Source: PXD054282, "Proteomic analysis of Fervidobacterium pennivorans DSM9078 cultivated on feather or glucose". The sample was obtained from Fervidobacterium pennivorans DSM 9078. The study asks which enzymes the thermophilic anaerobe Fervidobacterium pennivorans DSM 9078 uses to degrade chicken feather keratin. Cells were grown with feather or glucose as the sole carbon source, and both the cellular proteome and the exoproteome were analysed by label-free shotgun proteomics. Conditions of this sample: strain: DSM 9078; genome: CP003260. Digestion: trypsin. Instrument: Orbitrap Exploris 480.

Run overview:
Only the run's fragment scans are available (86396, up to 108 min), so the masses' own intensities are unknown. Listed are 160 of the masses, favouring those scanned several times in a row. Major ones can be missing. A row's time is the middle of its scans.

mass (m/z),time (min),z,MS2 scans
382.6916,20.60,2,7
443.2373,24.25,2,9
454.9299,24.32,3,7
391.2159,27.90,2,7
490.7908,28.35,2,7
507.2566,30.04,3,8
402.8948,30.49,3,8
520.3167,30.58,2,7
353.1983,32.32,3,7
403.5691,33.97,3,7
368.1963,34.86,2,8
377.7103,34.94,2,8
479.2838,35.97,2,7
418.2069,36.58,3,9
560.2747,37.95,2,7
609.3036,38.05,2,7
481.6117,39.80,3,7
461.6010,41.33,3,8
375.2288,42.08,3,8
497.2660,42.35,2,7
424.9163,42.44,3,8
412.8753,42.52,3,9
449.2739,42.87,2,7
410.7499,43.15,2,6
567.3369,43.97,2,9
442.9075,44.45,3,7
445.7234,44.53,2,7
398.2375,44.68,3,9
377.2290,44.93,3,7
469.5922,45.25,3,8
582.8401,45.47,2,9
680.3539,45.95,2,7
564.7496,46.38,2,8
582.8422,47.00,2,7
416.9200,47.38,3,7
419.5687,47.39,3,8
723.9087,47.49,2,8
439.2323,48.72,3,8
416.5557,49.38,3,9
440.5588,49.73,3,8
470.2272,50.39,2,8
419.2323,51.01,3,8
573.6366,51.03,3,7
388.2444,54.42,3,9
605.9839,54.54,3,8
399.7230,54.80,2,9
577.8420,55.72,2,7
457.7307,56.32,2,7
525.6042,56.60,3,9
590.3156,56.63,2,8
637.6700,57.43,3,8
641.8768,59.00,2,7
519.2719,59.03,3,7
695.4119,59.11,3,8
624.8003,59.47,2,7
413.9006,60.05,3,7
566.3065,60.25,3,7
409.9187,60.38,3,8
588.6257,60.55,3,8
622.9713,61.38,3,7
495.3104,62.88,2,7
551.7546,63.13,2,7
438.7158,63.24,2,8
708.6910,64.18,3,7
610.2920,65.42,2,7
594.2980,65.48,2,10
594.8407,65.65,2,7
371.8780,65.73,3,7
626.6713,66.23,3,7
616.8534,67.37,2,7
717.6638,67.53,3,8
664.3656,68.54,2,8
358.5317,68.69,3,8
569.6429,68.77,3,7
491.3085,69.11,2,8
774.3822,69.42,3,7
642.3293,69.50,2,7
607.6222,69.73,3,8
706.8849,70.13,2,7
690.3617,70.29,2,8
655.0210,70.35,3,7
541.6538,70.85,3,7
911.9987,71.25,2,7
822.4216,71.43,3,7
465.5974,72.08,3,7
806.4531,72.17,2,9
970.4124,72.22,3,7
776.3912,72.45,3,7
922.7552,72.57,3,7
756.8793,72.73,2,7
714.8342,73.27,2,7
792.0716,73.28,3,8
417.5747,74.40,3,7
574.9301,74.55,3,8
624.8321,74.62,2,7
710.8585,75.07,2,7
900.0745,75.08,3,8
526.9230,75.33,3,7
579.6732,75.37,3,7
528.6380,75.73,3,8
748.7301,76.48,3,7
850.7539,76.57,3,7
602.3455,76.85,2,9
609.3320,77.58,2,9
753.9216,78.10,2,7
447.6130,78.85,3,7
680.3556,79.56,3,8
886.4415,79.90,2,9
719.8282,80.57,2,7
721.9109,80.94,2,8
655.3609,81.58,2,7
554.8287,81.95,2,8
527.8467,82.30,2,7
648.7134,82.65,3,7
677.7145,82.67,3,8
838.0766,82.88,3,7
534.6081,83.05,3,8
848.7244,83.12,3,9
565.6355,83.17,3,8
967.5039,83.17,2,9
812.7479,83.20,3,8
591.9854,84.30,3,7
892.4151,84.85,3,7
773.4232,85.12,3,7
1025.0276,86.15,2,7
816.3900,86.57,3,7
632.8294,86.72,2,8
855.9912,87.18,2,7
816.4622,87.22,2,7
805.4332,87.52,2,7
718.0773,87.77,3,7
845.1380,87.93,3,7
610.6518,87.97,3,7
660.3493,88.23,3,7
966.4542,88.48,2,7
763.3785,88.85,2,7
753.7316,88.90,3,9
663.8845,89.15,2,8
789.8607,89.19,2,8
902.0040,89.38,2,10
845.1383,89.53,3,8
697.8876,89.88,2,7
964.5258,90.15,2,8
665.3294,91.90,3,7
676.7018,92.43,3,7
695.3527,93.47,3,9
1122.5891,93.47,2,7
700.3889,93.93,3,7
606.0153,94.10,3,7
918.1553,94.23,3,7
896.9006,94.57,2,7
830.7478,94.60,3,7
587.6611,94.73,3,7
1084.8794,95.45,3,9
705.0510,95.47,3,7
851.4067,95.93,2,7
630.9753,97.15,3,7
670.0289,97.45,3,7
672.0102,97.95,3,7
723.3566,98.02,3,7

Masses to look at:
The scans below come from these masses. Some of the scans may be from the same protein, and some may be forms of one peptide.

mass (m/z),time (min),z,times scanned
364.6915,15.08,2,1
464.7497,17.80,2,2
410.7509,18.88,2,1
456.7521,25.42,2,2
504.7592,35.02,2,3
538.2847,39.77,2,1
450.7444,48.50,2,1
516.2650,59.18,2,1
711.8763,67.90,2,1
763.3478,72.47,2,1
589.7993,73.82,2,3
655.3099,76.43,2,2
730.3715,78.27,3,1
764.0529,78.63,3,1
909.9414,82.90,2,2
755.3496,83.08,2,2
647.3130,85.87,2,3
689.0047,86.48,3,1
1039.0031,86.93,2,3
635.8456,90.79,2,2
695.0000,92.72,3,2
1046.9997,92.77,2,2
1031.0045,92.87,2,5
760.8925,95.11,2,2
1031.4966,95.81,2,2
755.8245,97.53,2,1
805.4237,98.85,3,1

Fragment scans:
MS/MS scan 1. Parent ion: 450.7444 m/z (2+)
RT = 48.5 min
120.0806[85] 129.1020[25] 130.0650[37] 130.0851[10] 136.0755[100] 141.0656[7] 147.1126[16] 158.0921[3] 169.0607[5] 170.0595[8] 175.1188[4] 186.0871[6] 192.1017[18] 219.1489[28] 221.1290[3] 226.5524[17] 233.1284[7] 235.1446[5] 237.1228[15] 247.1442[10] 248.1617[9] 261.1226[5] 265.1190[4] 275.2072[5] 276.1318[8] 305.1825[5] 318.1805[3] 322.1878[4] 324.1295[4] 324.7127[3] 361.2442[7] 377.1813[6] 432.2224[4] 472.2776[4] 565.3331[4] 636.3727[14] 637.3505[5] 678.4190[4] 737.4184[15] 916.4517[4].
Assignments:
| m/z | ion |
|---|---|
| 147.1126 | y1+ +K |
| 248.1617 | y2+ +T |
| 361.2442 | y3+ +L |
| 636.3727 | y5+ +FQ |
| 737.4184 | y6+ +T |
| 265.1190 | b2+ +YT |
| 129.1020 | y1-H2O+ |
| 130.0851 | y1-NH3+ |
| 472.2776 | y4-NH3+ |
| 237.1228 | a2+ |
| 276.1318 | FQ internal |
| 377.1813 | TFQ internal |
| 120.0806 | immonium F |
| 136.0755 | immonium Y |
Candidate: YTFQLTK (confidence 98%)

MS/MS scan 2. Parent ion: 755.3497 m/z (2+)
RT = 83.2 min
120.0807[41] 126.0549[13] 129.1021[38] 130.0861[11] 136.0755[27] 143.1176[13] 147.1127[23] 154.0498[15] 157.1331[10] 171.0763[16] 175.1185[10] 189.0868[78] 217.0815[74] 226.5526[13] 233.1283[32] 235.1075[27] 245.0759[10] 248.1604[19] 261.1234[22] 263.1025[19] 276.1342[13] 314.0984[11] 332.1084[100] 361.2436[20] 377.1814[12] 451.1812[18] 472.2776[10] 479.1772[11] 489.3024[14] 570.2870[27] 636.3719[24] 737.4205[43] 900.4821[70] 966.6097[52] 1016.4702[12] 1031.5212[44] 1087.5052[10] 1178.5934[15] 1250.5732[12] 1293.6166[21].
Compared with scan 1, this peptide measures about 609.21 Da heavier. Recurring here: that scan's y1+, y2+, y3+, y5+ and y6+.
Assignments:
| m/z | ion |
|---|---|
| 147.1127 | y1+ +K |
| 248.1604 | y2+ +T |
| 361.2436 | y3+ +L |
| 489.3024 | y4+ +Q |
| 636.3719 | y5+ +F |
| 737.4205 | y6+ +T |
| 900.4821 | y7+ +Y |
| 1031.5212 | y8+ +M |
| 1178.5934 | y9+ +F |
| 1293.6166 | y10+ +D |
| 217.0815 | b2+ +SE |
| 332.1084 | b3+ +D |
| 479.1772 | b4+ +F |
| 129.1021 | y1-H2O+ |
| 130.0861 | y1-NH3+ |
| 472.2776 | y4-NH3+ |
| 314.0984 | b3-H2O+ |
| 189.0868 | a2+ |
| 451.1812 | a4+ |
| 235.1075 | DF-CO internal |
| 245.0759 | ED internal |
| 263.1025 | DF internal |
| 276.1342 | FQ internal |
| 377.1814 | TFQ internal |
| 120.0807 | immonium F |
| 136.0755 | immonium Y |
Candidate: SEDFMYTFQLTK (confidence 99%)

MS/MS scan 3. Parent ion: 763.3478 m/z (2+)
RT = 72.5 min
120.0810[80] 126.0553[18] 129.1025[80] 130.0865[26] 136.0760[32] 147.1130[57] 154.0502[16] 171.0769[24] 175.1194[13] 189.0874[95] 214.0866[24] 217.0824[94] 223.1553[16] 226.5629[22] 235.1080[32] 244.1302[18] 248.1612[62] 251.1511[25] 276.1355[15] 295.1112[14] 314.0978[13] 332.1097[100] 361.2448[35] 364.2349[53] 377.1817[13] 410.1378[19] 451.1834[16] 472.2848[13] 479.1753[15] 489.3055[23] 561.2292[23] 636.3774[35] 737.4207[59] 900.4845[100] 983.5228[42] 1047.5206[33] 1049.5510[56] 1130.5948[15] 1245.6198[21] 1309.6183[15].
Compared with scan 2, the neutral mass is about 16.00 Da heavier. Shared peaks include scan 2's b4+, y1+, y2+, y3+, y4+, y5+, y6+ and y7+. Moved by the same mass: that scan's y8+ to 1047.5206, y10+ to 1309.6183.
Assignments:
| m/z | ion |
|---|---|
| 147.1130 | y1+ +K |
| 248.1612 | y2+ +T |
| 361.2448 | y3+ +L |
| 489.3055 | y4+ +Q |
| 636.3774 | y5+ +F |
| 737.4207 | y6+ +T |
| 900.4845 | y7+ +Y |
| 1047.5206 | y8+ +M(+15.99) |
| 1309.6183 | y10+ +DF |
| 217.0824 | b2+ +SE |
| 332.1097 | b3+ +D |
| 479.1753 | b4+ +F |
| 129.1025 | y1-H2O+ |
| 130.0865 | y1-NH3+ |
| 983.5228 | y8-CH4SO+ |
| 1130.5948 | y9-CH4SO+ |
| 1245.6198 | y10-CH4SO+ |
| 314.0978 | b3-H2O+ |
| 189.0874 | a2+ |
| 451.1834 | a4+ |
| 276.1355 | FQ internal |
| 295.1112 | FM(+15.99) internal |
| 377.1817 | TFQ internal |
| 410.1378 | DFM(+15.99) internal |
| 120.0810 | immonium F |
| 136.0760 | immonium Y |
Candidate: SEDFM(+15.99)YTFQLTK (confidence 99%)

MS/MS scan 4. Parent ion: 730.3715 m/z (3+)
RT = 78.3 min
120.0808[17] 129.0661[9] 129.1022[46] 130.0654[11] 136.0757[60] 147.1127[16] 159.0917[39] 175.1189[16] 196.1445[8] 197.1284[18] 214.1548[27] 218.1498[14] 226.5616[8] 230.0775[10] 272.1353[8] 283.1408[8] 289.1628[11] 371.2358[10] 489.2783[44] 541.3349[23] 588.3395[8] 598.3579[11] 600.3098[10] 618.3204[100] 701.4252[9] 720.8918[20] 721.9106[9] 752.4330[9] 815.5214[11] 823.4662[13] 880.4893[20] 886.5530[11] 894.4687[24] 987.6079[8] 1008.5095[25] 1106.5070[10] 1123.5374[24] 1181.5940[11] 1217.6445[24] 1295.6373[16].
Assignments:
| m/z | ion |
|---|---|
| 175.1189 | y1+ +R |
| 289.1628 | y2+ +N |
| 489.2783 | y4+ +SI |
| 618.3204 | y5+ +E |
| 894.4687 | y7+ +YI |
| 1008.5095 | y8+ +N |
| 1123.5374 | y9+ +D |
| 541.3349 | b5+ |
| 598.3579 | b6+ +G |
| 752.4330 | b8+ +PG |
| 823.4662 | b9+ +A |
| 880.4893 | b10+ +G |
| 1181.5940 | b12+ +WD |
| 1295.6373 | b13+ +N |
| 272.1353 | y2-NH3+ |
| 600.3098 | y5-H2O+ |
| 1106.5070 | y9-NH3+ |
| 129.0661 | GA internal |
| 230.0775 | DN internal |
| 283.1408 | GPGA internal |
| 136.0757 | immonium Y |
| 159.0917 | immonium W |
Candidate: KELGIGPGAGWDNYIESINR (confidence 99%)

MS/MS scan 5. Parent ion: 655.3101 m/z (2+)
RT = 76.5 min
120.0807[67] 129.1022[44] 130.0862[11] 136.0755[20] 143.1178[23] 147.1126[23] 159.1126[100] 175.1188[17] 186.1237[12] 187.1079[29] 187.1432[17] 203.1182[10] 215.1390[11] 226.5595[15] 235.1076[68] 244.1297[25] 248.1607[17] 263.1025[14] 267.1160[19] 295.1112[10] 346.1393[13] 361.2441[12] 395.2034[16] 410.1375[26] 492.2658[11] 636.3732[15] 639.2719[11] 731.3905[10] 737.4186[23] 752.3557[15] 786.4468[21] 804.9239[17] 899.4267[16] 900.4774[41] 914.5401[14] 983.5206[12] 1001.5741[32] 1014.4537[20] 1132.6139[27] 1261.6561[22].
Against scan 3, this peptide measures about 216.08 Da lighter. The peaks in common include scan 3's y1+, y2+, y3+, y5+, y6+ and y7+. Shifted by that mass: scan 3's b4+ to 263.1025 (b2+ here).
Assignments:
| m/z | ion |
|---|---|
| 147.1126 | y1+ +K |
| 248.1607 | y2+ +T |
| 361.2441 | y3+ +L |
| 636.3732 | y5+ +FQ |
| 737.4186 | y6+ +T |
| 900.4774 | y7+ +Y |
| 263.1025 | b2+ +DF |
| 410.1375 | b3+ +M(+15.99) |
| 129.1022 | y1-H2O+ |
| 130.0862 | y1-NH3+ |
| 983.5206 | y8-CH4SO+ |
| 346.1393 | b3-CH4SO+ |
| 235.1076 | a2+ |
| 120.0807 | immonium F |
| 136.0755 | immonium Y |
Candidate: DFM(+15.99)YTFQLTK (confidence 99%)

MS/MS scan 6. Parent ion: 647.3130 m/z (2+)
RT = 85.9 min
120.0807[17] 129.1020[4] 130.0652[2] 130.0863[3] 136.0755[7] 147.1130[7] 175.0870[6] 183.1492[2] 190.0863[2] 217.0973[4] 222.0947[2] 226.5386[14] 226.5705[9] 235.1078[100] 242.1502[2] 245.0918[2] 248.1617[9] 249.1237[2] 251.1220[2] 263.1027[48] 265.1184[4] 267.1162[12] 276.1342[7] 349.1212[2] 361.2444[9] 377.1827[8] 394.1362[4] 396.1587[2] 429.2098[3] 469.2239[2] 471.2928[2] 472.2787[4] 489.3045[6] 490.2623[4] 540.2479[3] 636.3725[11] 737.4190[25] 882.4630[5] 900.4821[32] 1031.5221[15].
Compared with scan 5, this peptide measures about 15.99 Da lighter. The peaks in common include that scan's b2+, y1+, y2+, y3+, y5+, y6+ and y7+.
Assignments:
| m/z | ion |
|---|---|
| 147.1130 | y1+ +K |
| 248.1617 | y2+ +T |
| 361.2444 | y3+ +L |
| 489.3045 | y4+ +Q |
| 636.3725 | y5+ +F |
| 737.4190 | y6+ +T |
| 900.4821 | y7+ +Y |
| 1031.5221 | y8+ +M |
| 263.1027 | b2+ +DF |
| 129.1020 | y1-H2O+ |
| 130.0863 | y1-NH3+ |
| 471.2928 | y4-H2O+ |
| 472.2787 | y4-NH3+ |
| 245.0918 | b2-H2O+ |
| 235.1078 | a2+ |
| 242.1502 | QL internal |
| 249.1237 | TF internal |
| 265.1184 | YT internal |
| 276.1342 | FQ internal |
| 377.1827 | TFQ internal |
| 396.1587 | MYT internal |
| 490.2623 | TFQL internal |
| 540.2479 | YTFQ internal |
| 120.0807 | immonium F |
| 136.0755 | immonium Y |
Candidate: DFMYTFQLTK (confidence 99%)

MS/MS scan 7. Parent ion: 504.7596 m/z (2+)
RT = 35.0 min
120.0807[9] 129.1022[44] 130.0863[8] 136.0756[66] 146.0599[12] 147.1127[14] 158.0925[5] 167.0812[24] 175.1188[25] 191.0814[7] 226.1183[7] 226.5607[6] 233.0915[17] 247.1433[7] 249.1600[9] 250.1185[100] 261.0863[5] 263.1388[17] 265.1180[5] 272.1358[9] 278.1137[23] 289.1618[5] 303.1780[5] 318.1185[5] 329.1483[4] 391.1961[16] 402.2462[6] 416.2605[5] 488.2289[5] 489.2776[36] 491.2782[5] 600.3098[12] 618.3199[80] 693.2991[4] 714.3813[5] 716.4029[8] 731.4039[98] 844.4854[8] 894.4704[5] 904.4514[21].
Against scan 4, the neutral mass is about 1180.59 Da lighter. The peaks in common include that scan's y1+, y2+, y4+, y5+ and y7+.
Assignments:
| m/z | ion |
|---|---|
| 175.1188 | y1+ +R |
| 289.1618 | y2+ +N |
| 402.2462 | y3+ +I |
| 489.2776 | y4+ +S |
| 618.3199 | y5+ +E |
| 731.4039 | y6+ +I |
| 894.4704 | y7+ +Y |
| 278.1137 | b2+ +NY |
| 391.1961 | b3+ +I |
| 158.0925 | y1-NH3+ |
| 272.1358 | y2-NH3+ |
| 600.3098 | y5-H2O+ |
| 714.3813 | y6-NH3+ |
| 261.0863 | b2-NH3+ |
| 250.1185 | a2+ |
| 136.0756 | immonium Y |
Candidate: NYIESINR (confidence 99%)

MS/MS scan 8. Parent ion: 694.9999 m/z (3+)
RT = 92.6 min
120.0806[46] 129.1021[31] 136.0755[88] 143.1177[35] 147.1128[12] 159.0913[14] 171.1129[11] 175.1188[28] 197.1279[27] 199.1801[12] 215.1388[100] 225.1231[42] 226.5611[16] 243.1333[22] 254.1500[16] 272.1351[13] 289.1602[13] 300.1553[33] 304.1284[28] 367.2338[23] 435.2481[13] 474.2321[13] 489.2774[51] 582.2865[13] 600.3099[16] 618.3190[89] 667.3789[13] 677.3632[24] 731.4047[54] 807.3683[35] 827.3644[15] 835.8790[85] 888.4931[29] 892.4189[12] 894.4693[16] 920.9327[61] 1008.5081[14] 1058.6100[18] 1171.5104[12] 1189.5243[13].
Relative to scan 4, this peptide measures about 106.11 Da lighter. Recurring here: that scan's y1+, y2+, y4+, y5+, y7+ and y8+. Shifted by that mass: scan 4's b13+ to 1189.5243 (b12+ here).
Assignments:
| m/z | ion |
|---|---|
| 175.1188 | y1+ +R |
| 289.1602 | y2+ +N |
| 489.2774 | y4+ +SI |
| 618.3190 | y5+ +E |
| 731.4047 | y6+ +I |
| 894.4693 | y7+ +Y |
| 1008.5081 | y8+ +N |
| 807.3683 | y14++ |
| 835.8790 | y15++ +G |
| 892.4189 | y16++ +I |
| 920.9327 | y17++ +G |
| 243.1333 | b2+ +EL |
| 300.1553 | b3+ +G |
| 1189.5243 | b12+ |
| 272.1351 | y2-NH3+ |
| 600.3099 | y5-H2O+ |
| 827.3644 | y15-NH3++ |
| 225.1231 | b2-H2O+ |
| 677.3632 | b8-H2O+ |
| 1171.5104 | b12-H2O+ |
| 215.1388 | a2+ |
| 143.1177 | LG-CO internal |
| 171.1129 | LG internal |
| 136.0755 | immonium Y |
| 159.0913 | immonium W |
Candidate: ELGIGPGAGWDNYIESINR with a sodium ion in place of a proton (+21.982 Da); the site is not settled (confidence 90%)

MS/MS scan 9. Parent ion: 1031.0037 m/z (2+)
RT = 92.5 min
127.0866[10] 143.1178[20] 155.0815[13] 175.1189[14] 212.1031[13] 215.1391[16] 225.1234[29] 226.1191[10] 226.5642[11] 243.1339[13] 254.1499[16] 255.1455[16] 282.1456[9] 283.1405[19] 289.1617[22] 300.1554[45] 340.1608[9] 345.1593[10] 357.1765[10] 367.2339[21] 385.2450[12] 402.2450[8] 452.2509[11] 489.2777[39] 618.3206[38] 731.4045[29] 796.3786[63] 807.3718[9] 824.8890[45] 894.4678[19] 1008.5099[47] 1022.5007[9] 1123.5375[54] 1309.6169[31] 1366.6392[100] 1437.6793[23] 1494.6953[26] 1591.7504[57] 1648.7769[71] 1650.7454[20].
Relative to scan 8, this peptide measures about 21.99 Da lighter. Shared peaks include that scan's b3+, y1+, y2+, y4+, y5+, y6+, y7+ and y8+. Moved by the same mass, divided by the ion's charge: scan 8's y14++ to 796.3786, y15++ to 824.8890.
Assignments:
| m/z | ion |
|---|---|
| 175.1189 | y1+ +R |
| 289.1617 | y2+ +N |
| 402.2450 | y3+ +I |
| 489.2777 | y4+ +S |
| 618.3206 | y5+ +E |
| 731.4045 | y6+ +I |
| 894.4678 | y7+ +Y |
| 1008.5099 | y8+ +N |
| 1123.5375 | y9+ +D |
| 1309.6169 | y10+ +W |
| 1366.6392 | y11+ +G |
| 1437.6793 | y12+ +A |
| 1494.6953 | y13+ +G |
| 1591.7504 | y14+ +P |
| 796.3786 | y14++ |
| 1648.7769 | y15+ +G |
| 824.8890 | y15++ |
| 243.1339 | b2+ +EL |
| 300.1554 | b3+ +G |
| 225.1234 | b2-H2O+ |
| 282.1456 | b3-H2O+ |
| 452.2509 | b5-H2O+ |
| 215.1391 | a2+ |
| 1022.5007 | parent-NH3++ |
| 127.0866 | GP-CO internal |
| 155.0815 | GP internal |
| 212.1031 | GPG internal |
| 226.1191 | PGA internal |
| 283.1405 | GPGA internal |
Candidate: ELGIGPGAGWDNYIESINR (confidence 99%)

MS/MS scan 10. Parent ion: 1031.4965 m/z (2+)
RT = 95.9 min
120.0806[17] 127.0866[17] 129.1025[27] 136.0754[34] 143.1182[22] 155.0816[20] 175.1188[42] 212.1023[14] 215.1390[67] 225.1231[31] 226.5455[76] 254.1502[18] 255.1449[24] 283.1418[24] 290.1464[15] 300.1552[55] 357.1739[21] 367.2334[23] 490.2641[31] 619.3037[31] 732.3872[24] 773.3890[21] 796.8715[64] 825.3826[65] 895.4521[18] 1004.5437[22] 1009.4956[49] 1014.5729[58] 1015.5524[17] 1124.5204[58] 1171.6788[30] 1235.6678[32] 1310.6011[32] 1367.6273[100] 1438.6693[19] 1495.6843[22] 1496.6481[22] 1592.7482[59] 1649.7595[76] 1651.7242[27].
Against scan 9, the neutral mass is about 0.99 Da heavier. Shared peaks include scan 9's b3+ and y1+. Shifted by that mass: that scan's y2+ to 290.1464, y4+ to 490.2641, y5+ to 619.3037, y6+ to 732.3872, y7+ to 895.4521.
Assignments:
| m/z | ion |
|---|---|
| 175.1188 | y1+ +R |
| 290.1464 | y2+ +N(+0.98) |
| 490.2641 | y4+ +SI |
| 619.3037 | y5+ +E |
| 732.3872 | y6+ +I |
| 895.4521 | y7+ +Y |
| 1009.4956 | y8+ +N |
| 1124.5204 | y9+ +D |
| 1310.6011 | y10+ +W |
| 1367.6273 | y11+ +G |
| 1438.6693 | y12+ +A |
| 1495.6843 | y13+ +G |
| 1592.7482 | y14+ +P |
| 796.8715 | y14++ |
| 1649.7595 | y15+ +G |
| 825.3826 | y15++ |
| 300.1552 | b3+ +ELG |
| 225.1231 | b2-H2O+ |
| 215.1390 | a2+ |
| 127.0866 | GP-CO internal |
| 155.0816 | GP internal |
| 212.1023 | GPG internal |
| 283.1418 | GPGA internal |
| 136.0754 | immonium Y |
Candidate: ELGIGPGAGWDNYIESIN(+0.98)R (confidence 99%)

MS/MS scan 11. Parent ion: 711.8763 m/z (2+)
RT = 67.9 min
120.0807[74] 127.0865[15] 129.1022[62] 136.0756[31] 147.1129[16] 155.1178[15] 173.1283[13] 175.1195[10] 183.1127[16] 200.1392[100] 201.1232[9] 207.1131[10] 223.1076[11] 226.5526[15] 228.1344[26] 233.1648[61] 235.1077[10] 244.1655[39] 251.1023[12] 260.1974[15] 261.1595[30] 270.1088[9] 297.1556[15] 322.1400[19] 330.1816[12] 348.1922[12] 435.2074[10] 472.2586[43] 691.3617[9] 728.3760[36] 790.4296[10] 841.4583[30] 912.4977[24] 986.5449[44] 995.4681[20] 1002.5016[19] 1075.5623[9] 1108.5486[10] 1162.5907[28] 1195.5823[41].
Assignments:
| m/z | ion |
|---|---|
| 147.1129 | y1+ +K |
| 244.1655 | y2+ +P |
| 472.2586 | y4+ +PM |
| 728.3760 | y7+ +GAQ |
| 841.4583 | y8+ +L |
| 912.4977 | y9+ +A |
| 1075.5623 | y10+ +Y |
| 1162.5907 | y11+ +S |
| 261.1595 | b2+ +FL |
| 348.1922 | b3+ +S |
| 129.1022 | y1-H2O+ |
| 330.1816 | b3-H2O+ |
| 233.1648 | a2+ |
| 173.1283 | LS-CO internal |
| 183.1127 | LS-H2O internal |
| 201.1232 | LS internal |
| 207.1131 | YA-CO internal |
| 223.1076 | SY-CO internal |
| 235.1077 | YA internal |
| 251.1023 | SY internal |
| 297.1556 | AQP internal |
| 322.1400 | SYA internal |
| 120.0807 | immonium F |
| 136.0756 | immonium Y |
Candidate: FLSYALGAQPMPK (confidence 99%)

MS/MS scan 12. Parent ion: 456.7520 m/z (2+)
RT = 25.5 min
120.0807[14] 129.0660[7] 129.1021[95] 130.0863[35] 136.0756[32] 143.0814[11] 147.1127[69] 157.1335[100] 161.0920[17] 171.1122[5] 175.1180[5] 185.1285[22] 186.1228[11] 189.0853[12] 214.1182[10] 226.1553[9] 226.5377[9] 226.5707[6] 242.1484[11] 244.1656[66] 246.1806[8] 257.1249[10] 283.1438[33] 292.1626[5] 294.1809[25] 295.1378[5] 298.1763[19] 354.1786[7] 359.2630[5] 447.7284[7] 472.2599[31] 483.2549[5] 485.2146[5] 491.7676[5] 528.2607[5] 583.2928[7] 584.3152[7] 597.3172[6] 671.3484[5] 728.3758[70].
Relative to scan 11, the neutral mass is about 510.25 Da lighter. Shared peaks include scan 11's y1+, y2+, y4+ and y7+.
Assignments:
| m/z | ion |
|---|---|
| 147.1127 | y1+ +K |
| 244.1656 | y2+ +P |
| 472.2599 | y4+ +PM |
| 671.3484 | y6+ +AQ |
| 728.3758 | y7+ +G |
| 185.1285 | b2+ +AL |
| 242.1484 | b3+ +G |
| 129.1021 | y1-H2O+ |
| 130.0863 | y1-NH3+ |
| 226.1553 | y2-H2O+ |
| 583.2928 | y5-NH3+ |
| 157.1335 | a2+ |
| 129.0660 | GA internal |
| 171.1122 | LG internal |
| 257.1249 | GAQ internal |
| 354.1786 | GAQP internal |
Candidate: ALGAQPMPK (confidence 99%)

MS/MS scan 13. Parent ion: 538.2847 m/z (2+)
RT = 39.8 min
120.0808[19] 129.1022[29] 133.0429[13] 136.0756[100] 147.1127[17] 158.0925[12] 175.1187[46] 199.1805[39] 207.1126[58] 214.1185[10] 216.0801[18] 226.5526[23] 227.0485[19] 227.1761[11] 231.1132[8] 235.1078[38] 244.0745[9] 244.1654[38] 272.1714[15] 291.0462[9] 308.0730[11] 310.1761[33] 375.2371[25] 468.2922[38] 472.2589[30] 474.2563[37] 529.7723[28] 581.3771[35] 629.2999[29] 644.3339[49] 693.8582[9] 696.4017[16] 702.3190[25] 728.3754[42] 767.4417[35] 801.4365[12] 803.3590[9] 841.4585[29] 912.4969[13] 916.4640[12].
Relative to scan 12, the neutral mass is about 163.07 Da heavier. Shared peaks include that scan's y1+, y2+, y4+ and y7+.
Assignments:
| m/z | ion |
|---|---|
| 147.1127 | y1+ +K |
| 244.1654 | y2+ +P |
| 472.2589 | y4+ +PM |
| 728.3754 | y7+ +GAQ |
| 841.4585 | y8+ +L |
| 912.4969 | y9+ +A |
| 235.1078 | b2+ +YA |
| 129.1022 | y1-H2O+ |
| 207.1126 | a2+ |
| 529.7723 | parent-NH3++ |
| 136.0756 | immonium Y |
Candidate: YALGAQPMPK (confidence 99%)

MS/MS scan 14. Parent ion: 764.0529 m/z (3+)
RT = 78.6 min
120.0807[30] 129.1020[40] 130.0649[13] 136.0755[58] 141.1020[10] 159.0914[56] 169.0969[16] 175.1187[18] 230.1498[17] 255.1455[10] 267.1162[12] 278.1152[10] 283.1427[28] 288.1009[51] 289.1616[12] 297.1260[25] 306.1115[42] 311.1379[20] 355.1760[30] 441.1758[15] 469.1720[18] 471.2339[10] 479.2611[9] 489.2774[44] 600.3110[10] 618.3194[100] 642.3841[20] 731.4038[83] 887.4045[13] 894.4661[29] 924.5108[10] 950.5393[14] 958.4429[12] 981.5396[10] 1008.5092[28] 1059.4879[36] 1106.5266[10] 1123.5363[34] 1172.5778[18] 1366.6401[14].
Compared with scan 4, the neutral mass is about 101.04 Da heavier. The peaks in common include that scan's y1+, y2+, y4+, y5+, y7+, y8+ and y9+. Moved by the same mass: that scan's b5+ to 642.3841 (b6+ here), b9+ to 924.5108 (b10+ here), b10+ to 981.5396 (b11+ here).
Assignments:
| m/z | ion |
|---|---|
| 175.1187 | y1+ +R |
| 289.1616 | y2+ +N |
| 489.2774 | y4+ +SI |
| 618.3194 | y5+ +E |
| 731.4038 | y6+ +I |
| 894.4661 | y7+ +Y |
| 1008.5092 | y8+ +N |
| 1123.5363 | y9+ +D |
| 1366.6401 | y11+ +GW |
| 230.1498 | b2+ +TK |
| 642.3841 | b6+ |
| 924.5108 | b10+ |
| 981.5396 | b11+ +G |
| 600.3110 | y5-H2O+ |
| 278.1152 | NY internal |
| 136.0755 | immonium Y |
| 159.0914 | immonium W |
Candidate: TKELGIGPGAGWDNYIESINR (confidence 99%)

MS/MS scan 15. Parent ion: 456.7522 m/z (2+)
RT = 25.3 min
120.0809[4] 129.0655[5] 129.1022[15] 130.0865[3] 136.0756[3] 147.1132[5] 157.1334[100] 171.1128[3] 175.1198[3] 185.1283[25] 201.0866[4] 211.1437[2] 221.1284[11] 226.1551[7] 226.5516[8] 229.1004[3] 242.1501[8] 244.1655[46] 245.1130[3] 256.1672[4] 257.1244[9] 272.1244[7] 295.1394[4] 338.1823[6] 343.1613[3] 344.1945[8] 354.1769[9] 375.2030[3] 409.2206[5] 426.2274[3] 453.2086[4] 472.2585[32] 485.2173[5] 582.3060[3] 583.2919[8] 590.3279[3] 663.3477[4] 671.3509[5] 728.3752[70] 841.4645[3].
The same precursor as scan 12 and at about the same time. Shared peaks include scan 12's b2+, b3+, y1+, y2+, y4+, y6+ and y7+.
Assignments:
| m/z | ion |
|---|---|
| 147.1132 | y1+ +K |
| 244.1655 | y2+ +P |
| 375.2030 | y3+ +M |
| 472.2585 | y4+ +P |
| 671.3509 | y6+ +AQ |
| 728.3752 | y7+ +G |
| 841.4645 | y8+ +L |
| 185.1283 | b2+ +AL |
| 242.1501 | b3+ +G |
| 129.1022 | y1-H2O+ |
| 130.0865 | y1-NH3+ |
| 226.1551 | y2-H2O+ |
| 583.2919 | y5-NH3+ |
| 157.1334 | a2+ |
| 129.0655 | GA internal |
| 171.1128 | LG internal |
| 229.1004 | PM internal |
| 257.1244 | GAQ internal |
| 354.1769 | GAQP internal |
Candidate: ALGAQPMPK (confidence 99%)

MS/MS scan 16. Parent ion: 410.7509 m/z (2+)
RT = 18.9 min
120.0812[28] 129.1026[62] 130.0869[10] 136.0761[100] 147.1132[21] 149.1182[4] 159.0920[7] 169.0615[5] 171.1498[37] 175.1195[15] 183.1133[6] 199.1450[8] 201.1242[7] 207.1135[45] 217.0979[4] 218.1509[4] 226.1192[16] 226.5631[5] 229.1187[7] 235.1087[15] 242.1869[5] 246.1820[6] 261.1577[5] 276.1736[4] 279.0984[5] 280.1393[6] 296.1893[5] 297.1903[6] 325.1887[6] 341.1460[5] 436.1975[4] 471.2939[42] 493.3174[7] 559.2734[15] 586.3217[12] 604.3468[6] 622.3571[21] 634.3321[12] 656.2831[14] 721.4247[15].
Assignments:
| m/z | ion |
|---|---|
| 147.1132 | y1+ +K |
| 218.1509 | y2+ +A |
| 493.3174 | y4+ +FK |
| 622.3571 | y5+ +E |
| 721.4247 | y6+ +V |
| 199.1450 | b2+ +VV |
| 129.1026 | y1-H2O+ |
| 130.0869 | y1-NH3+ |
| 201.1242 | y2-NH3+ |
| 604.3468 | y5-H2O+ |
| 586.3217 | b5-NH3+ |
| 171.1498 | a2+ |
| 120.0812 | immonium F |
Candidate: VVEFKAK (confidence 99%)

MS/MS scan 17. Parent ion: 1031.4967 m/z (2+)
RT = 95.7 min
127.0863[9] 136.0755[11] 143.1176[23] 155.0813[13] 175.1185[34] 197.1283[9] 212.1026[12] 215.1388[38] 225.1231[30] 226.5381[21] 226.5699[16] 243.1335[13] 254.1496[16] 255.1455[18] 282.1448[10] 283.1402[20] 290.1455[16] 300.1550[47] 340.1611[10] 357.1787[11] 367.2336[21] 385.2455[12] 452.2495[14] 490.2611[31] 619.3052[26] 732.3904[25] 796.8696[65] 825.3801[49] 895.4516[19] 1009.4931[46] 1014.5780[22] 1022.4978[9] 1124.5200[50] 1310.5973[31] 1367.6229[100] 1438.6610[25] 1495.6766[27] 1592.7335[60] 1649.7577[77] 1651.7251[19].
Same precursor as scan 10 and at about the same time. The peaks in common include that scan's y10+, y11+, y12+, y13+, y14+, y14++, y15+ and y15++.
Assignments:
| m/z | ion |
|---|---|
| 175.1185 | y1+ +R |
| 290.1455 | y2+ +N(+0.98) |
| 490.2611 | y4+ +SI |
| 619.3052 | y5+ +E |
| 732.3904 | y6+ +I |
| 895.4516 | y7+ +Y |
| 1009.4931 | y8+ +N |
| 1124.5200 | y9+ +D |
| 1310.5973 | y10+ +W |
| 1367.6229 | y11+ +G |
| 1438.6610 | y12+ +A |
| 1495.6766 | y13+ +G |
| 1592.7335 | y14+ +P |
| 796.8696 | y14++ |
| 1649.7577 | y15+ +G |
| 825.3801 | y15++ |
| 243.1335 | b2+ +EL |
| 300.1550 | b3+ +G |
| 225.1231 | b2-H2O+ |
| 282.1448 | b3-H2O+ |
| 452.2495 | b5-H2O+ |
| 215.1388 | a2+ |
| 1022.4978 | parent-H2O++ |
| 127.0863 | GP-CO internal |
| 155.0813 | GP internal |
| 212.1026 | GPG internal |
| 283.1402 | GPGA internal |
| 136.0755 | immonium Y |
Candidate: ELGIGPGAGWDNYIESIN(+0.98)R (confidence 99%)

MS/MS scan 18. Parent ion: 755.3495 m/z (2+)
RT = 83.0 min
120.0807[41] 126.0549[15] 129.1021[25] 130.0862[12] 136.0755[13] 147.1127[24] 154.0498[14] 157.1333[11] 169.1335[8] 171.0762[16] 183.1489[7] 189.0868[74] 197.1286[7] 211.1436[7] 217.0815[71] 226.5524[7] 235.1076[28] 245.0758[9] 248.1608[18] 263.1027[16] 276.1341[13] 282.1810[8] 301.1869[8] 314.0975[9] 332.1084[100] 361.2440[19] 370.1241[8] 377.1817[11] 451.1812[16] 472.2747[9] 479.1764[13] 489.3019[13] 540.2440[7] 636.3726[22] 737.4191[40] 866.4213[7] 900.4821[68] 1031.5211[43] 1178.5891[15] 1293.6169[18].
The same precursor as scan 2 and at about the same time. The peaks in common include that scan's y3+, y4+, y5+, y6+, y7+, y8+, y9+ and y10+.
Assignments:
| m/z | ion |
|---|---|
| 147.1127 | y1+ +K |
| 248.1608 | y2+ +T |
| 361.2440 | y3+ +L |
| 489.3019 | y4+ +Q |
| 636.3726 | y5+ +F |
| 737.4191 | y6+ +T |
| 900.4821 | y7+ +Y |
| 1031.5211 | y8+ +M |
| 1178.5891 | y9+ +F |
| 1293.6169 | y10+ +D |
| 217.0815 | b2+ +SE |
| 332.1084 | b3+ +D |
| 479.1764 | b4+ +F |
| 129.1021 | y1-H2O+ |
| 130.0862 | y1-NH3+ |
| 472.2747 | y4-NH3+ |
| 314.0975 | b3-H2O+ |
| 189.0868 | a2+ |
| 451.1812 | a4+ |
| 235.1076 | DF-CO internal |
| 245.0758 | ED internal |
| 263.1027 | DF internal |
| 276.1341 | FQ internal |
| 377.1817 | TFQ internal |
| 540.2440 | YTFQ internal |
| 120.0807 | immonium F |
| 136.0755 | immonium Y |
Candidate: SEDFMYTFQLTK (confidence 99%)

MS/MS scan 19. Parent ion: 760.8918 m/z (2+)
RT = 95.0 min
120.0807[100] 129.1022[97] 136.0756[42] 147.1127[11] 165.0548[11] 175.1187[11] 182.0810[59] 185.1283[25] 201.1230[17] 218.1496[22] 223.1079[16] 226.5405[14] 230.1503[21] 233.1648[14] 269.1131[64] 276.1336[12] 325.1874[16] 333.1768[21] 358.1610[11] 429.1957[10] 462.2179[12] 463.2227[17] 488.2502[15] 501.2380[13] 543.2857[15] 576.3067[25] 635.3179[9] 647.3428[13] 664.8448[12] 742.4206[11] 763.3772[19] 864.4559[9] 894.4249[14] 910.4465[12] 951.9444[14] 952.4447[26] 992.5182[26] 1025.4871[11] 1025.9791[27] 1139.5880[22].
Assignments:
| m/z | ion |
|---|---|
| 182.0810 | y1+ +Y |
| 269.1131 | y2+ +S |
| 230.1503 | b2+ +TK |
| 864.4559 | b7+ |
| 992.5182 | b8+ +Q |
| 1139.5880 | b9+ +F |
| 488.2502 | b8-NH3++ |
| 325.1874 | PLN internal |
| 635.3179 | PLNYF internal |
| 763.3772 | PLNYFQ internal |
| 120.0807 | immonium F |
| 136.0756 | immonium Y |
Candidate: TKPLNYFQFLSY (confidence 99%)

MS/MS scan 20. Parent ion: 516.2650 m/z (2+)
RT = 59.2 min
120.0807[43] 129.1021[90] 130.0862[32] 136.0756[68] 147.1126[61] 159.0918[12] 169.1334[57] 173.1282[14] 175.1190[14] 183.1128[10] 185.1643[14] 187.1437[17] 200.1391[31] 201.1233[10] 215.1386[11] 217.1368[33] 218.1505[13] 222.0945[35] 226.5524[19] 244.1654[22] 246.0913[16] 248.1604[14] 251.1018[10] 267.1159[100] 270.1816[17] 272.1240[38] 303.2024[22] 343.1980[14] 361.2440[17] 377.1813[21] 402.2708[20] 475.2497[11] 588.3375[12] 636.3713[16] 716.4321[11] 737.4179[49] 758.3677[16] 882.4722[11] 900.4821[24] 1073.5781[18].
Relative to scan 1, this peptide measures about 131.04 Da heavier. Recurring here: scan 1's y1+, y2+, y3+, y5+ and y6+.
Assignments:
| m/z | ion |
|---|---|
| 147.1126 | y1+ +K |
| 248.1604 | y2+ +T |
| 361.2440 | y3+ +L |
| 636.3713 | y5+ +FQ |
| 737.4179 | y6+ +T |
| 900.4821 | y7+ +Y |
| 129.1021 | y1-H2O+ |
| 130.0862 | y1-NH3+ |
| 882.4722 | y7-H2O+ |
| 267.1159 | a2+ |
| 187.1437 | LT-CO internal |
| 215.1386 | LT internal |
| 343.1980 | QLT internal |
| 377.1813 | TFQ internal |
| 120.0807 | immonium F |
| 136.0756 | immonium Y |
Candidate: MYTFQLTK (confidence 99%)

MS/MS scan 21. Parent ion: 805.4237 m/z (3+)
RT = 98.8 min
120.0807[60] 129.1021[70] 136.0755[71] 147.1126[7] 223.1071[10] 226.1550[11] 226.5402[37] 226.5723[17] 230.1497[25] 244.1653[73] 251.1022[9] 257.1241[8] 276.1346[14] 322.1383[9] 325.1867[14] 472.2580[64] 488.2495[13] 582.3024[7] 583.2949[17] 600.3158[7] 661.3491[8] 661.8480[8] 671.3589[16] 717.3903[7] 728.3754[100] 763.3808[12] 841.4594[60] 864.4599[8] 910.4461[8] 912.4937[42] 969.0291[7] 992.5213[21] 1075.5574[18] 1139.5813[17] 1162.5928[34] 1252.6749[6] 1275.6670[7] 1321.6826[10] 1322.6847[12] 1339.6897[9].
Relative to scan 19, the neutral mass is about 893.48 Da heavier. Shared peaks include scan 19's b2+, b7+, b8+ and b9+. Shifted by that mass: that scan's y1+ to 1075.5574 (y10+ here), y2+ to 1162.5928 (y11+ here).
Assignments:
| m/z | ion |
|---|---|
| 147.1126 | y1+ +K |
| 244.1653 | y2+ +P |
| 472.2580 | y4+ +PM |
| 600.3158 | y5+ +Q |
| 671.3589 | y6+ +A |
| 728.3754 | y7+ +G |
| 841.4594 | y8+ +L |
| 912.4937 | y9+ +A |
| 1075.5574 | y10+ +Y |
| 1162.5928 | y11+ +S |
| 1275.6670 | y12+ +L |
| 230.1497 | b2+ +TK |
| 717.3903 | b6+ |
| 864.4599 | b7+ +F |
| 992.5213 | b8+ +Q |
| 1139.5813 | b9+ +F |
| 1252.6749 | b10+ +L |
| 1339.6897 | b11+ +S |
| 129.1021 | y1-H2O+ |
| 226.1550 | y2-H2O+ |
| 583.2949 | y5-NH3+ |
| 488.2495 | b8-NH3++ |
| 1321.6826 | b11-H2O+ |
| 1322.6847 | b11-NH3+ |
| 661.3491 | b11-H2O++ |
| 661.8480 | b11-NH3++ |
| 223.1071 | SY-CO internal |
| 251.1022 | SY internal |
| 257.1241 | GAQ internal |
| 276.1346 | FQ internal |
| 322.1383 | SYA internal |
| 325.1867 | PLN internal |
| 763.3808 | PLNYFQ internal |
| 120.0807 | immonium F |
| 136.0755 | immonium Y |
Candidate: TKPLNYFQFLSYALGAQPMPK (confidence 99%)

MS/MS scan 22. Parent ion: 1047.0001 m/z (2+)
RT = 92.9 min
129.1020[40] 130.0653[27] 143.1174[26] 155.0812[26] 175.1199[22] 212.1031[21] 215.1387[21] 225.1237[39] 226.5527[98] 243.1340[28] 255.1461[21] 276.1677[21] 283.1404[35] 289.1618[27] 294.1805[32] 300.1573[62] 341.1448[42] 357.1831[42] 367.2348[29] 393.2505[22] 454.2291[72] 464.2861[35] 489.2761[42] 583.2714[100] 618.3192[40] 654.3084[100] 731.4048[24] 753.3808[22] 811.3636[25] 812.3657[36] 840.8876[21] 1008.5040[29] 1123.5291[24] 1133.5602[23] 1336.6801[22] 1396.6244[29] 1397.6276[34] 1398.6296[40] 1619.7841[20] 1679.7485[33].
Against scan 9, the neutral mass is about 31.99 Da heavier. Shared peaks include scan 9's b3+, y1+, y2+, y4+, y5+, y6+, y8+ and y9+. Shifted by that mass, divided by the ion's charge: that scan's y11+ to 1398.6296, y14++ to 812.3657, y15++ to 840.8876.
Assignments:
| m/z | ion |
|---|---|
| 175.1199 | y1+ +R |
| 289.1618 | y2+ +N |
| 489.2761 | y4+ +SI |
| 618.3192 | y5+ +E |
| 731.4048 | y6+ +I |
| 1008.5040 | y8+ +NY |
| 1123.5291 | y9+ +D |
| 1398.6296 | y11+ +GW(+31.99) |
| 812.3657 | y14++ +PGA |
| 840.8876 | y15++ +G |
| 243.1340 | b2+ +EL |
| 300.1573 | b3+ +G |
| 225.1237 | b2-H2O+ |
| 215.1387 | a2+ |
| 212.1031 | GPG internal |
| 283.1404 | GPGA internal |
Candidate: ELGIGPGAGW(+31.99)DNYIESINR (confidence 90%)

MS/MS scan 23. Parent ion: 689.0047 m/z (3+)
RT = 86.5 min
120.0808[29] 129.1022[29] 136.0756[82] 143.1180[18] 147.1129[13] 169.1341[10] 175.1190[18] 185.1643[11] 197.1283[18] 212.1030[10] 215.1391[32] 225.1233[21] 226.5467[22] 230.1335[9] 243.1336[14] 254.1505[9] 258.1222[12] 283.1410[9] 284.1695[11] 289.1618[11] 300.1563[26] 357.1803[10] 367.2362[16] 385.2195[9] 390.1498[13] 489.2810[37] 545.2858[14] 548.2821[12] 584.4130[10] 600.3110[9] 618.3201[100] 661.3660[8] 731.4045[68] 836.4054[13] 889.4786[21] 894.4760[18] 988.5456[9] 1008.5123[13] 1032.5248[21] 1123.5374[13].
Relative to scan 9, the neutral mass is about 4.00 Da heavier. Recurring here: that scan's y1+, y2+, y4+, y5+, y6+, y7+, y8+ and y9+.
Assignments:
| m/z | ion |
|---|---|
| 175.1190 | y1+ +R |
| 289.1618 | y2+ +N |
| 489.2810 | y4+ +SI |
| 618.3201 | y5+ +E |
| 731.4045 | y6+ +I |
| 894.4760 | y7+ +Y |
| 1008.5123 | y8+ +N |
| 1123.5374 | y9+ +D |
| 243.1336 | b2+ +EL |
| 300.1563 | b3+ +G |
| 385.2195 | y3-NH3+ |
| 600.3110 | y5-H2O+ |
| 225.1233 | b2-H2O+ |
| 215.1391 | a2+ |
| 212.1030 | GPG internal |
| 283.1410 | GPGA internal |
| 136.0756 | immonium Y |
Candidate: ELGIGPGAGW(+3.99)DNYIESINR (confidence 80%)

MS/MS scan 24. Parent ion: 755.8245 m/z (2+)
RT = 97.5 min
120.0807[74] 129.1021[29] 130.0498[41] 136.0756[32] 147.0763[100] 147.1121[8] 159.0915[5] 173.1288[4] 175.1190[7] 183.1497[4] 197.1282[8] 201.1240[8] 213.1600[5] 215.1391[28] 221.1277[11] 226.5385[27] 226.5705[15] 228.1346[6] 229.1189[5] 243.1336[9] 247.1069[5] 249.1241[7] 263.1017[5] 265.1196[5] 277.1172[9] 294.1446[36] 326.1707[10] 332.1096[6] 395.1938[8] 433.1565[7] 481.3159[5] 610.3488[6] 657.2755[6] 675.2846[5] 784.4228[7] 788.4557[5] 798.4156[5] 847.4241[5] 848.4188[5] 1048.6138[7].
Assignments:
| m/z | ion |
|---|---|
| 147.0763 | y1+ +Q |
| 294.1446 | y2+ +F |
| 395.1938 | y3+ +T |
| 243.1336 | b2+ +EI |
| 675.2846 | b6+ |
| 130.0498 | y1-NH3+ |
| 277.1172 | y2-NH3+ |
| 326.1707 | b3-H2O+ |
| 657.2755 | b6-H2O+ |
| 215.1391 | a2+ |
| 221.1277 | TF-CO internal |
| 247.1069 | YT-H2O internal |
| 249.1241 | TF internal |
| 263.1017 | DF internal |
| 265.1196 | YT internal |
| 332.1096 | SED internal |
| 433.1565 | TSED internal |
| 120.0807 | immonium F |
| 136.0756 | immonium Y |
Candidate: EITSEDFMYTFQ (confidence 80%)

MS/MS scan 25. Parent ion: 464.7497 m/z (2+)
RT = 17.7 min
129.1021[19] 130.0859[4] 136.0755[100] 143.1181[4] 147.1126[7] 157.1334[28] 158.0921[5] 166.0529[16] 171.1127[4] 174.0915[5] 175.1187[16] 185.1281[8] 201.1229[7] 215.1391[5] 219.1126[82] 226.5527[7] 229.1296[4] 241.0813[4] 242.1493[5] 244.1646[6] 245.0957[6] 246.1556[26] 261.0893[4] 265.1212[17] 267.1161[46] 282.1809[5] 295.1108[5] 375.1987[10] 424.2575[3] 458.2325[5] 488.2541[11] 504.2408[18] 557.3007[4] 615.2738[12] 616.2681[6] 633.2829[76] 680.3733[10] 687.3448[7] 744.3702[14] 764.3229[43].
Against scan 15, this peptide measures about 16.00 Da heavier. Recurring here: scan 15's b2+, b3+, y1+ and y2+. Shifted by that mass: that scan's y4+ to 488.2541, y6+ to 687.3448, y7+ to 744.3702.
Assignments:
| m/z | ion |
|---|---|
| 147.1126 | y1+ +K |
| 244.1646 | y2+ +P |
| 488.2541 | y4+ +PM(+15.99) |
| 687.3448 | y6+ +AQ |
| 744.3702 | y7+ +G |
| 185.1281 | b2+ +AL |
| 242.1493 | b3+ +G |
| 129.1021 | y1-H2O+ |
| 130.0859 | y1-NH3+ |
| 424.2575 | y4-CH4SO+ |
| 680.3733 | y7-CH4SO+ |
| 157.1334 | a2+ |
Candidate: ALGAQPM(+15.99)PK (confidence 65%) or ALGAQP(+15.99)MPK (confidence 5%)
The peaks do not settle the modification site.

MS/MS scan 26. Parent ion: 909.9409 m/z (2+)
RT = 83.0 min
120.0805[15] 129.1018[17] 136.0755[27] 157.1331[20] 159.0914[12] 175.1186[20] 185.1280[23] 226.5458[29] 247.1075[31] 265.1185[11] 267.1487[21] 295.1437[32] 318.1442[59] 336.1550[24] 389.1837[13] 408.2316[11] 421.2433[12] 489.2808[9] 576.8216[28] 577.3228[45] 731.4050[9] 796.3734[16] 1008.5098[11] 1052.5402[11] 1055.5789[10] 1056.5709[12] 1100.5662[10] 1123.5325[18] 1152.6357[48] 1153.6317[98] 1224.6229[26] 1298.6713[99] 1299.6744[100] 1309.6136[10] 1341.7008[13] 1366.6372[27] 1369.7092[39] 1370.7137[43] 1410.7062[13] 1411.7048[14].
Against scan 9, the neutral mass is about 242.13 Da lighter. Recurring here: that scan's y1+, y4+, y6+, y8+, y9+, y10+, y11+ and y14++.
Assignments:
| m/z | ion |
|---|---|
| 175.1186 | y1+ +R |
| 489.2808 | y4+ +SIN |
| 731.4050 | y6+ +IE |
| 1008.5098 | y8+ +NY |
| 1123.5325 | y9+ +D |
| 1309.6136 | y10+ +W |
| 1366.6372 | y11+ +G |
| 796.3734 | y14++ +PGA |
| 136.0755 | immonium Y |
| 159.0914 | immonium W |
Candidate: GIGPGAGWDNYIESINR (confidence 90%)

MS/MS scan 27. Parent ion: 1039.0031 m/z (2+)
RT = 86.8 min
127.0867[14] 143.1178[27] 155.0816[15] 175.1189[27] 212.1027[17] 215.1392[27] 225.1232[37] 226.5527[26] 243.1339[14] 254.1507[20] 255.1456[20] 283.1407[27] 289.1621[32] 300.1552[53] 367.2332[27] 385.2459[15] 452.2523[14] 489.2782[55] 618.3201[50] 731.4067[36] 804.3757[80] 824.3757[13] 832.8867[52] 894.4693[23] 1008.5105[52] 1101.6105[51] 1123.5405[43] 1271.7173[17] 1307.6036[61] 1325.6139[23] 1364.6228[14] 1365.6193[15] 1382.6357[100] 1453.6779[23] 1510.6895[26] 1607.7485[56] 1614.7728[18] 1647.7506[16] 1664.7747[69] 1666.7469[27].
Against scan 9, this peptide measures about 16.00 Da heavier. Shared peaks include scan 9's y1+, y2+, y4+, y5+, y6+, y7+, y8+ and y9+. Moved by the same mass: scan 9's y10+ to 1325.6139, y11+ to 1382.6357, y12+ to 1453.6779, y13+ to 1510.6895, y14+ to 1607.7485.
Assignments:
| m/z | ion |
|---|---|
| 175.1189 | y1+ +R |
| 289.1621 | y2+ +N |
| 489.2782 | y4+ +SI |
| 618.3201 | y5+ +E |
| 731.4067 | y6+ +I |
| 894.4693 | y7+ +Y |
| 1008.5105 | y8+ +N |
| 1123.5405 | y9+ +D |
| 1325.6139 | y10+ +W(+15.99) |
| 1382.6357 | y11+ +G |
| 1453.6779 | y12+ +A |
| 1510.6895 | y13+ +G |
| 1607.7485 | y14+ +P |
| 804.3757 | y14++ |
| 1664.7747 | y15+ +G |
| 832.8867 | y15++ |
| 243.1339 | b2+ +EL |
| 300.1552 | b3+ +G |
| 1307.6036 | y10-H2O+ |
| 1364.6228 | y11-H2O+ |
| 1365.6193 | y11-NH3+ |
| 1647.7506 | y15-NH3+ |
| 824.3757 | y15-NH3++ |
| 225.1232 | b2-H2O+ |
| 452.2523 | b5-H2O+ |
| 215.1392 | a2+ |
| 127.0867 | GP-CO internal |
| 155.0816 | GP internal |
| 212.1027 | GPG internal |
| 283.1407 | GPGA internal |
Candidate: ELGIGPGAGW(+15.99)DNYIESINR (confidence 90%)

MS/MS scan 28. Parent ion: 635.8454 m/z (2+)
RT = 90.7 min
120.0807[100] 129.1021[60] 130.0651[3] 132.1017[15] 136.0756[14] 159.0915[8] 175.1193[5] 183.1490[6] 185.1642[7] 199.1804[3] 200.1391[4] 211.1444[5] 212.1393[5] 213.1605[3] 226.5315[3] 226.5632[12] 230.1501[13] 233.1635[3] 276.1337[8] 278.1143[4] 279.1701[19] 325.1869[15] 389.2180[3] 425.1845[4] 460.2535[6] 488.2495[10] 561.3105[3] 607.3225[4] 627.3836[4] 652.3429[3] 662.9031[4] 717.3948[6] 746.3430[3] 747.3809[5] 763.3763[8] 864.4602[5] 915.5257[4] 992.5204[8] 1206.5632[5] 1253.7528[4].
Relative to scan 19, this peptide measures about 250.09 Da lighter. Shared peaks include scan 19's b2+, b7+ and b8+.
Assignments:
| m/z | ion |
|---|---|
| 132.1017 | y1+ +L |
| 279.1701 | y2+ +F |
| 230.1501 | b2+ +TK |
| 717.3948 | b6+ |
| 864.4602 | b7+ +F |
| 992.5204 | b8+ +Q |
| 389.2180 | y3-H2O+ |
| 212.1393 | b2-H2O+ |
| 488.2495 | b8-NH3++ |
| 183.1490 | PL-CO internal |
| 211.1444 | PL internal |
| 276.1337 | FQ internal |
| 278.1143 | NY internal |
| 325.1869 | PLN internal |
| 425.1845 | NYF internal |
| 763.3763 | PLNYFQ internal |
| 120.0807 | immonium F |
| 136.0756 | immonium Y |
Candidate: TKPLNYFQFL (confidence 99%)

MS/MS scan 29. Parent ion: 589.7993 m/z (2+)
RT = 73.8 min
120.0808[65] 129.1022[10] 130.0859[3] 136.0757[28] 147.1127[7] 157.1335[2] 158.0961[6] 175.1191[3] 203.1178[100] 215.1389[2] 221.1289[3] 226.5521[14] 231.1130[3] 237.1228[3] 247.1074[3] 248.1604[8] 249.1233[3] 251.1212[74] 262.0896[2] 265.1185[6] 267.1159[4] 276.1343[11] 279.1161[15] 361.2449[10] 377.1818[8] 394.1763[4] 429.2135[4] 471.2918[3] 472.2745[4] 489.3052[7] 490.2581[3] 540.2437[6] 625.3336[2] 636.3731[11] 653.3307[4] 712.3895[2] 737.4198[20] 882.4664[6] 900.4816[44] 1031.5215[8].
Against scan 6, this peptide measures about 115.03 Da lighter. The peaks in common include scan 6's y1+, y2+, y3+, y4+, y5+, y6+, y7+ and y8+.
Assignments:
| m/z | ion |
|---|---|
| 147.1127 | y1+ +K |
| 248.1604 | y2+ +T |
| 361.2449 | y3+ +L |
| 489.3052 | y4+ +Q |
| 636.3731 | y5+ +F |
| 737.4198 | y6+ +T |
| 900.4816 | y7+ +Y |
| 1031.5215 | y8+ +M |
| 279.1161 | b2+ +FM |
| 129.1022 | y1-H2O+ |
| 130.0859 | y1-NH3+ |
| 471.2918 | y4-H2O+ |
| 472.2745 | y4-NH3+ |
| 882.4664 | y7-H2O+ |
| 251.1212 | a2+ |
| 215.1389 | LT internal |
| 221.1289 | TF-CO internal |
| 231.1130 | TF-H2O internal |
| 237.1228 | YT-CO internal |
| 247.1074 | YT-H2O internal |
| 249.1233 | TF internal |
| 265.1185 | YT internal |
| 276.1343 | FQ internal |
| 377.1818 | TFQ internal |
| 540.2437 | YTFQ internal |
| 120.0808 | immonium F |
| 136.0757 | immonium Y |
Candidate: FMYTFQLTK (confidence 99%)

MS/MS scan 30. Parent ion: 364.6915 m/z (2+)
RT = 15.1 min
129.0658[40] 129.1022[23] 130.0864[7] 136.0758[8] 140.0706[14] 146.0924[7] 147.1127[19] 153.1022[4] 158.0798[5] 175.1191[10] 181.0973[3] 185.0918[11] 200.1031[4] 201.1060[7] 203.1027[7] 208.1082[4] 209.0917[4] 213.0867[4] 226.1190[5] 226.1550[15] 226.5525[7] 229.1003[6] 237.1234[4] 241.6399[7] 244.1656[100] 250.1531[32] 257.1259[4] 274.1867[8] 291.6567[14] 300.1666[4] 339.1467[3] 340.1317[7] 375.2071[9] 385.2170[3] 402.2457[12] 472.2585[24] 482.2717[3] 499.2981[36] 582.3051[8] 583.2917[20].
Against scan 12, this peptide measures about 184.12 Da lighter. The peaks in common include scan 12's y1+, y2+ and y4+.
Assignments:
| m/z | ion |
|---|---|
| 147.1127 | y1+ +K |
| 244.1656 | y2+ +P |
| 375.2071 | y3+ +M |
| 472.2585 | y4+ +P |
| 129.0658 | b2+ +GA |
| 257.1259 | b3+ +Q |
| 129.1022 | y1-H2O+ |
| 130.0864 | y1-NH3+ |
| 226.1550 | y2-H2O+ |
| 583.2917 | y5-NH3+ |
| 200.1031 | AQ internal |
| 201.1060 | PM-CO internal |
| 226.1190 | QP internal |
| 229.1003 | PM internal |
Candidate: GAQPMPK (confidence 98%)

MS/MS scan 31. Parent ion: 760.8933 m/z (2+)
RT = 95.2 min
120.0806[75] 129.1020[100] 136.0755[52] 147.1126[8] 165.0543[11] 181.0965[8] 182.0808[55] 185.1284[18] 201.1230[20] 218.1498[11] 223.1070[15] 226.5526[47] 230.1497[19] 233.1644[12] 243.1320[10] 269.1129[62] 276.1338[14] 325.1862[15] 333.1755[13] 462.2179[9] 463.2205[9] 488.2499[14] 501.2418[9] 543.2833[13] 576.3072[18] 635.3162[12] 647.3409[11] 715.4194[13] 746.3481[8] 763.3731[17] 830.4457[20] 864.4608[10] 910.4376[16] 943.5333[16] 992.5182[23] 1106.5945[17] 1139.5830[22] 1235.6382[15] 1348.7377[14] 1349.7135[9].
The same precursor as scan 19 and at about the same time. Recurring here: that scan's b2+, b7+, b8+, b9+, y1+ and y2+.
Assignments:
| m/z | ion |
|---|---|
| 182.0808 | y1+ +Y |
| 269.1129 | y2+ +S |
| 230.1497 | b2+ +TK |
| 864.4608 | b7+ |
| 992.5182 | b8+ +Q |
| 1139.5830 | b9+ +F |
| 488.2499 | b8-NH3++ |
| 1235.6382 | b10-NH3+ |
| 201.1230 | LS internal |
| 276.1338 | FQ internal |
| 325.1862 | PLN internal |
| 635.3162 | PLNYF internal |
| 763.3731 | PLNYFQ internal |
| 120.0806 | immonium F |
| 136.0755 | immonium Y |
Candidate: TKPLNYFQFLSY (confidence 99%)

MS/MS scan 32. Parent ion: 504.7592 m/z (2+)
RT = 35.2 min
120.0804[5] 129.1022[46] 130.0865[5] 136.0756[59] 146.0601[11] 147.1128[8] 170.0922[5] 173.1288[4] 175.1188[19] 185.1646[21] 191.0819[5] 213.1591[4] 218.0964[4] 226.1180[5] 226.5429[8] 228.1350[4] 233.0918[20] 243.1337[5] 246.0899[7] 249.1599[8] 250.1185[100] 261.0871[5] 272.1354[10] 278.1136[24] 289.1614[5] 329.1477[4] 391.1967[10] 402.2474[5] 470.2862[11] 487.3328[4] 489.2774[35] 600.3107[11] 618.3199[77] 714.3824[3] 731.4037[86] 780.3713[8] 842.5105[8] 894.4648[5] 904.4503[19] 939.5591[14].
Same precursor as scan 7 and at about the same time. The peaks in common include that scan's b3+, y1+, y2+, y3+, y4+, y5+, y6+ and y7+.
Assignments:
| m/z | ion |
|---|---|
| 175.1188 | y1+ +R |
| 289.1614 | y2+ +N |
| 402.2474 | y3+ +I |
| 489.2774 | y4+ +S |
| 618.3199 | y5+ +E |
| 731.4037 | y6+ +I |
| 894.4648 | y7+ +Y |
| 278.1136 | b2+ +NY |
| 391.1967 | b3+ +I |
| 272.1354 | y2-NH3+ |
| 600.3107 | y5-H2O+ |
| 714.3824 | y6-NH3+ |
| 261.0871 | b2-NH3+ |
| 250.1185 | a2+ |
| 228.1350 | IN internal |
| 243.1337 | IE internal |
| 136.0756 | immonium Y |
Candidate: NYIESINR (confidence 99%)

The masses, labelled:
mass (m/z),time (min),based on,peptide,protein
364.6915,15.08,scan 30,GAQPMPK,"ABC-type dipeptide transport system, periplasmic component (H9UAK6)"
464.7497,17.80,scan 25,ALGAQPM(+15.99)PK (uncertain),"ABC-type dipeptide transport system, periplasmic component (H9UAK6), if the peptide is right"
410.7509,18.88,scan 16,VVEFKAK,"ABC-type dipeptide transport system, periplasmic component (H9UAK6)"
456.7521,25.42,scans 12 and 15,ALGAQPMPK,"ABC-type dipeptide transport system, periplasmic component (H9UAK6)"
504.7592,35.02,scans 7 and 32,NYIESINR,"ABC-type dipeptide transport system, periplasmic component (H9UAK6)"
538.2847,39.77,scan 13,YALGAQPMPK,"ABC-type dipeptide transport system, periplasmic component (H9UAK6)"
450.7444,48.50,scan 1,YTFQLTK,"ABC-type dipeptide transport system, periplasmic component (H9UAK6)"
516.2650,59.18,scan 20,MYTFQLTK,"ABC-type dipeptide transport system, periplasmic component (H9UAK6)"
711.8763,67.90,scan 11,FLSYALGAQPMPK,"ABC-type dipeptide transport system, periplasmic component (H9UAK6)"
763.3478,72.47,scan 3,SEDFM(+15.99)YTFQLTK,"ABC-type dipeptide transport system, periplasmic component (H9UAK6)"
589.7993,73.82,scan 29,FMYTFQLTK,"ABC-type dipeptide transport system, periplasmic component (H9UAK6)"
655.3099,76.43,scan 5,DFM(+15.99)YTFQLTK,"ABC-type dipeptide transport system, periplasmic component (H9UAK6)"
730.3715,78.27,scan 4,KELGIGPGAGWDNYIESINR,"ABC-type dipeptide transport system, periplasmic component (H9UAK6)"
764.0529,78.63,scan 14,TKELGIGPGAGWDNYIESINR,"ABC-type dipeptide transport system, periplasmic component (H9UAK6)"
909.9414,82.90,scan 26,GIGPGAGWDNYIESINR,"ABC-type dipeptide transport system, periplasmic component (H9UAK6)"
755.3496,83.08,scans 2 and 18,SEDFMYTFQLTK,"ABC-type dipeptide transport system, periplasmic component (H9UAK6)"
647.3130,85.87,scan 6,DFMYTFQLTK,"ABC-type dipeptide transport system, periplasmic component (H9UAK6)"
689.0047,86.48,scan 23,ELGIGPGAGW(+3.99)DNYIESINR (uncertain),"ABC-type dipeptide transport system, periplasmic component (H9UAK6), if the peptide is right"
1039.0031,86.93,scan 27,ELGIGPGAGW(+15.99)DNYIESINR,"ABC-type dipeptide transport system, periplasmic component (H9UAK6)"
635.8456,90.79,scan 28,TKPLNYFQFL,"ABC-type dipeptide transport system, periplasmic component (H9UAK6)"
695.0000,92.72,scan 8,ELGIGPGAGWDNYIESINR with a sodium ion in place of a proton (+21.982 Da); the site is not settled,"ABC-type dipeptide transport system, periplasmic component (H9UAK6)"
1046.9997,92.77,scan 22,ELGIGPGAGW(+31.99)DNYIESINR,"ABC-type dipeptide transport system, periplasmic component (H9UAK6)"
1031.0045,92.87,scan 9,ELGIGPGAGWDNYIESINR,"ABC-type dipeptide transport system, periplasmic component (H9UAK6)"
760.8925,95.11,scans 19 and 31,TKPLNYFQFLSY,"ABC-type dipeptide transport system, periplasmic component (H9UAK6)"
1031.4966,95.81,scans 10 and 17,ELGIGPGAGWDNYIESIN(+0.98)R,"ABC-type dipeptide transport system, periplasmic component (H9UAK6)"
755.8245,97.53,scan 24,EITSEDFMYTFQ (uncertain),"ABC-type dipeptide transport system, periplasmic component (H9UAK6), if the peptide is right"
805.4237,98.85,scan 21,TKPLNYFQFLSYALGAQPMPK,"ABC-type dipeptide transport system, periplasmic component (H9UAK6)"

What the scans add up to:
- Scans 1, 2, 3, 4, 5, 6, 7, 8, 9, 10, 11, 12, 13, 14, 15, 16, 17, 18, 19, 20, 21, 22, 26, 27, 28, 29, 30, 31 and 32: 18 peptides of ABC-type dipeptide transport system, periplasmic component (Ferpe_0409, H9UAK6). These scans cover residues 105-135 and 140-167 of its 604 residues. Scans 23, 24 and 25 may belong here too.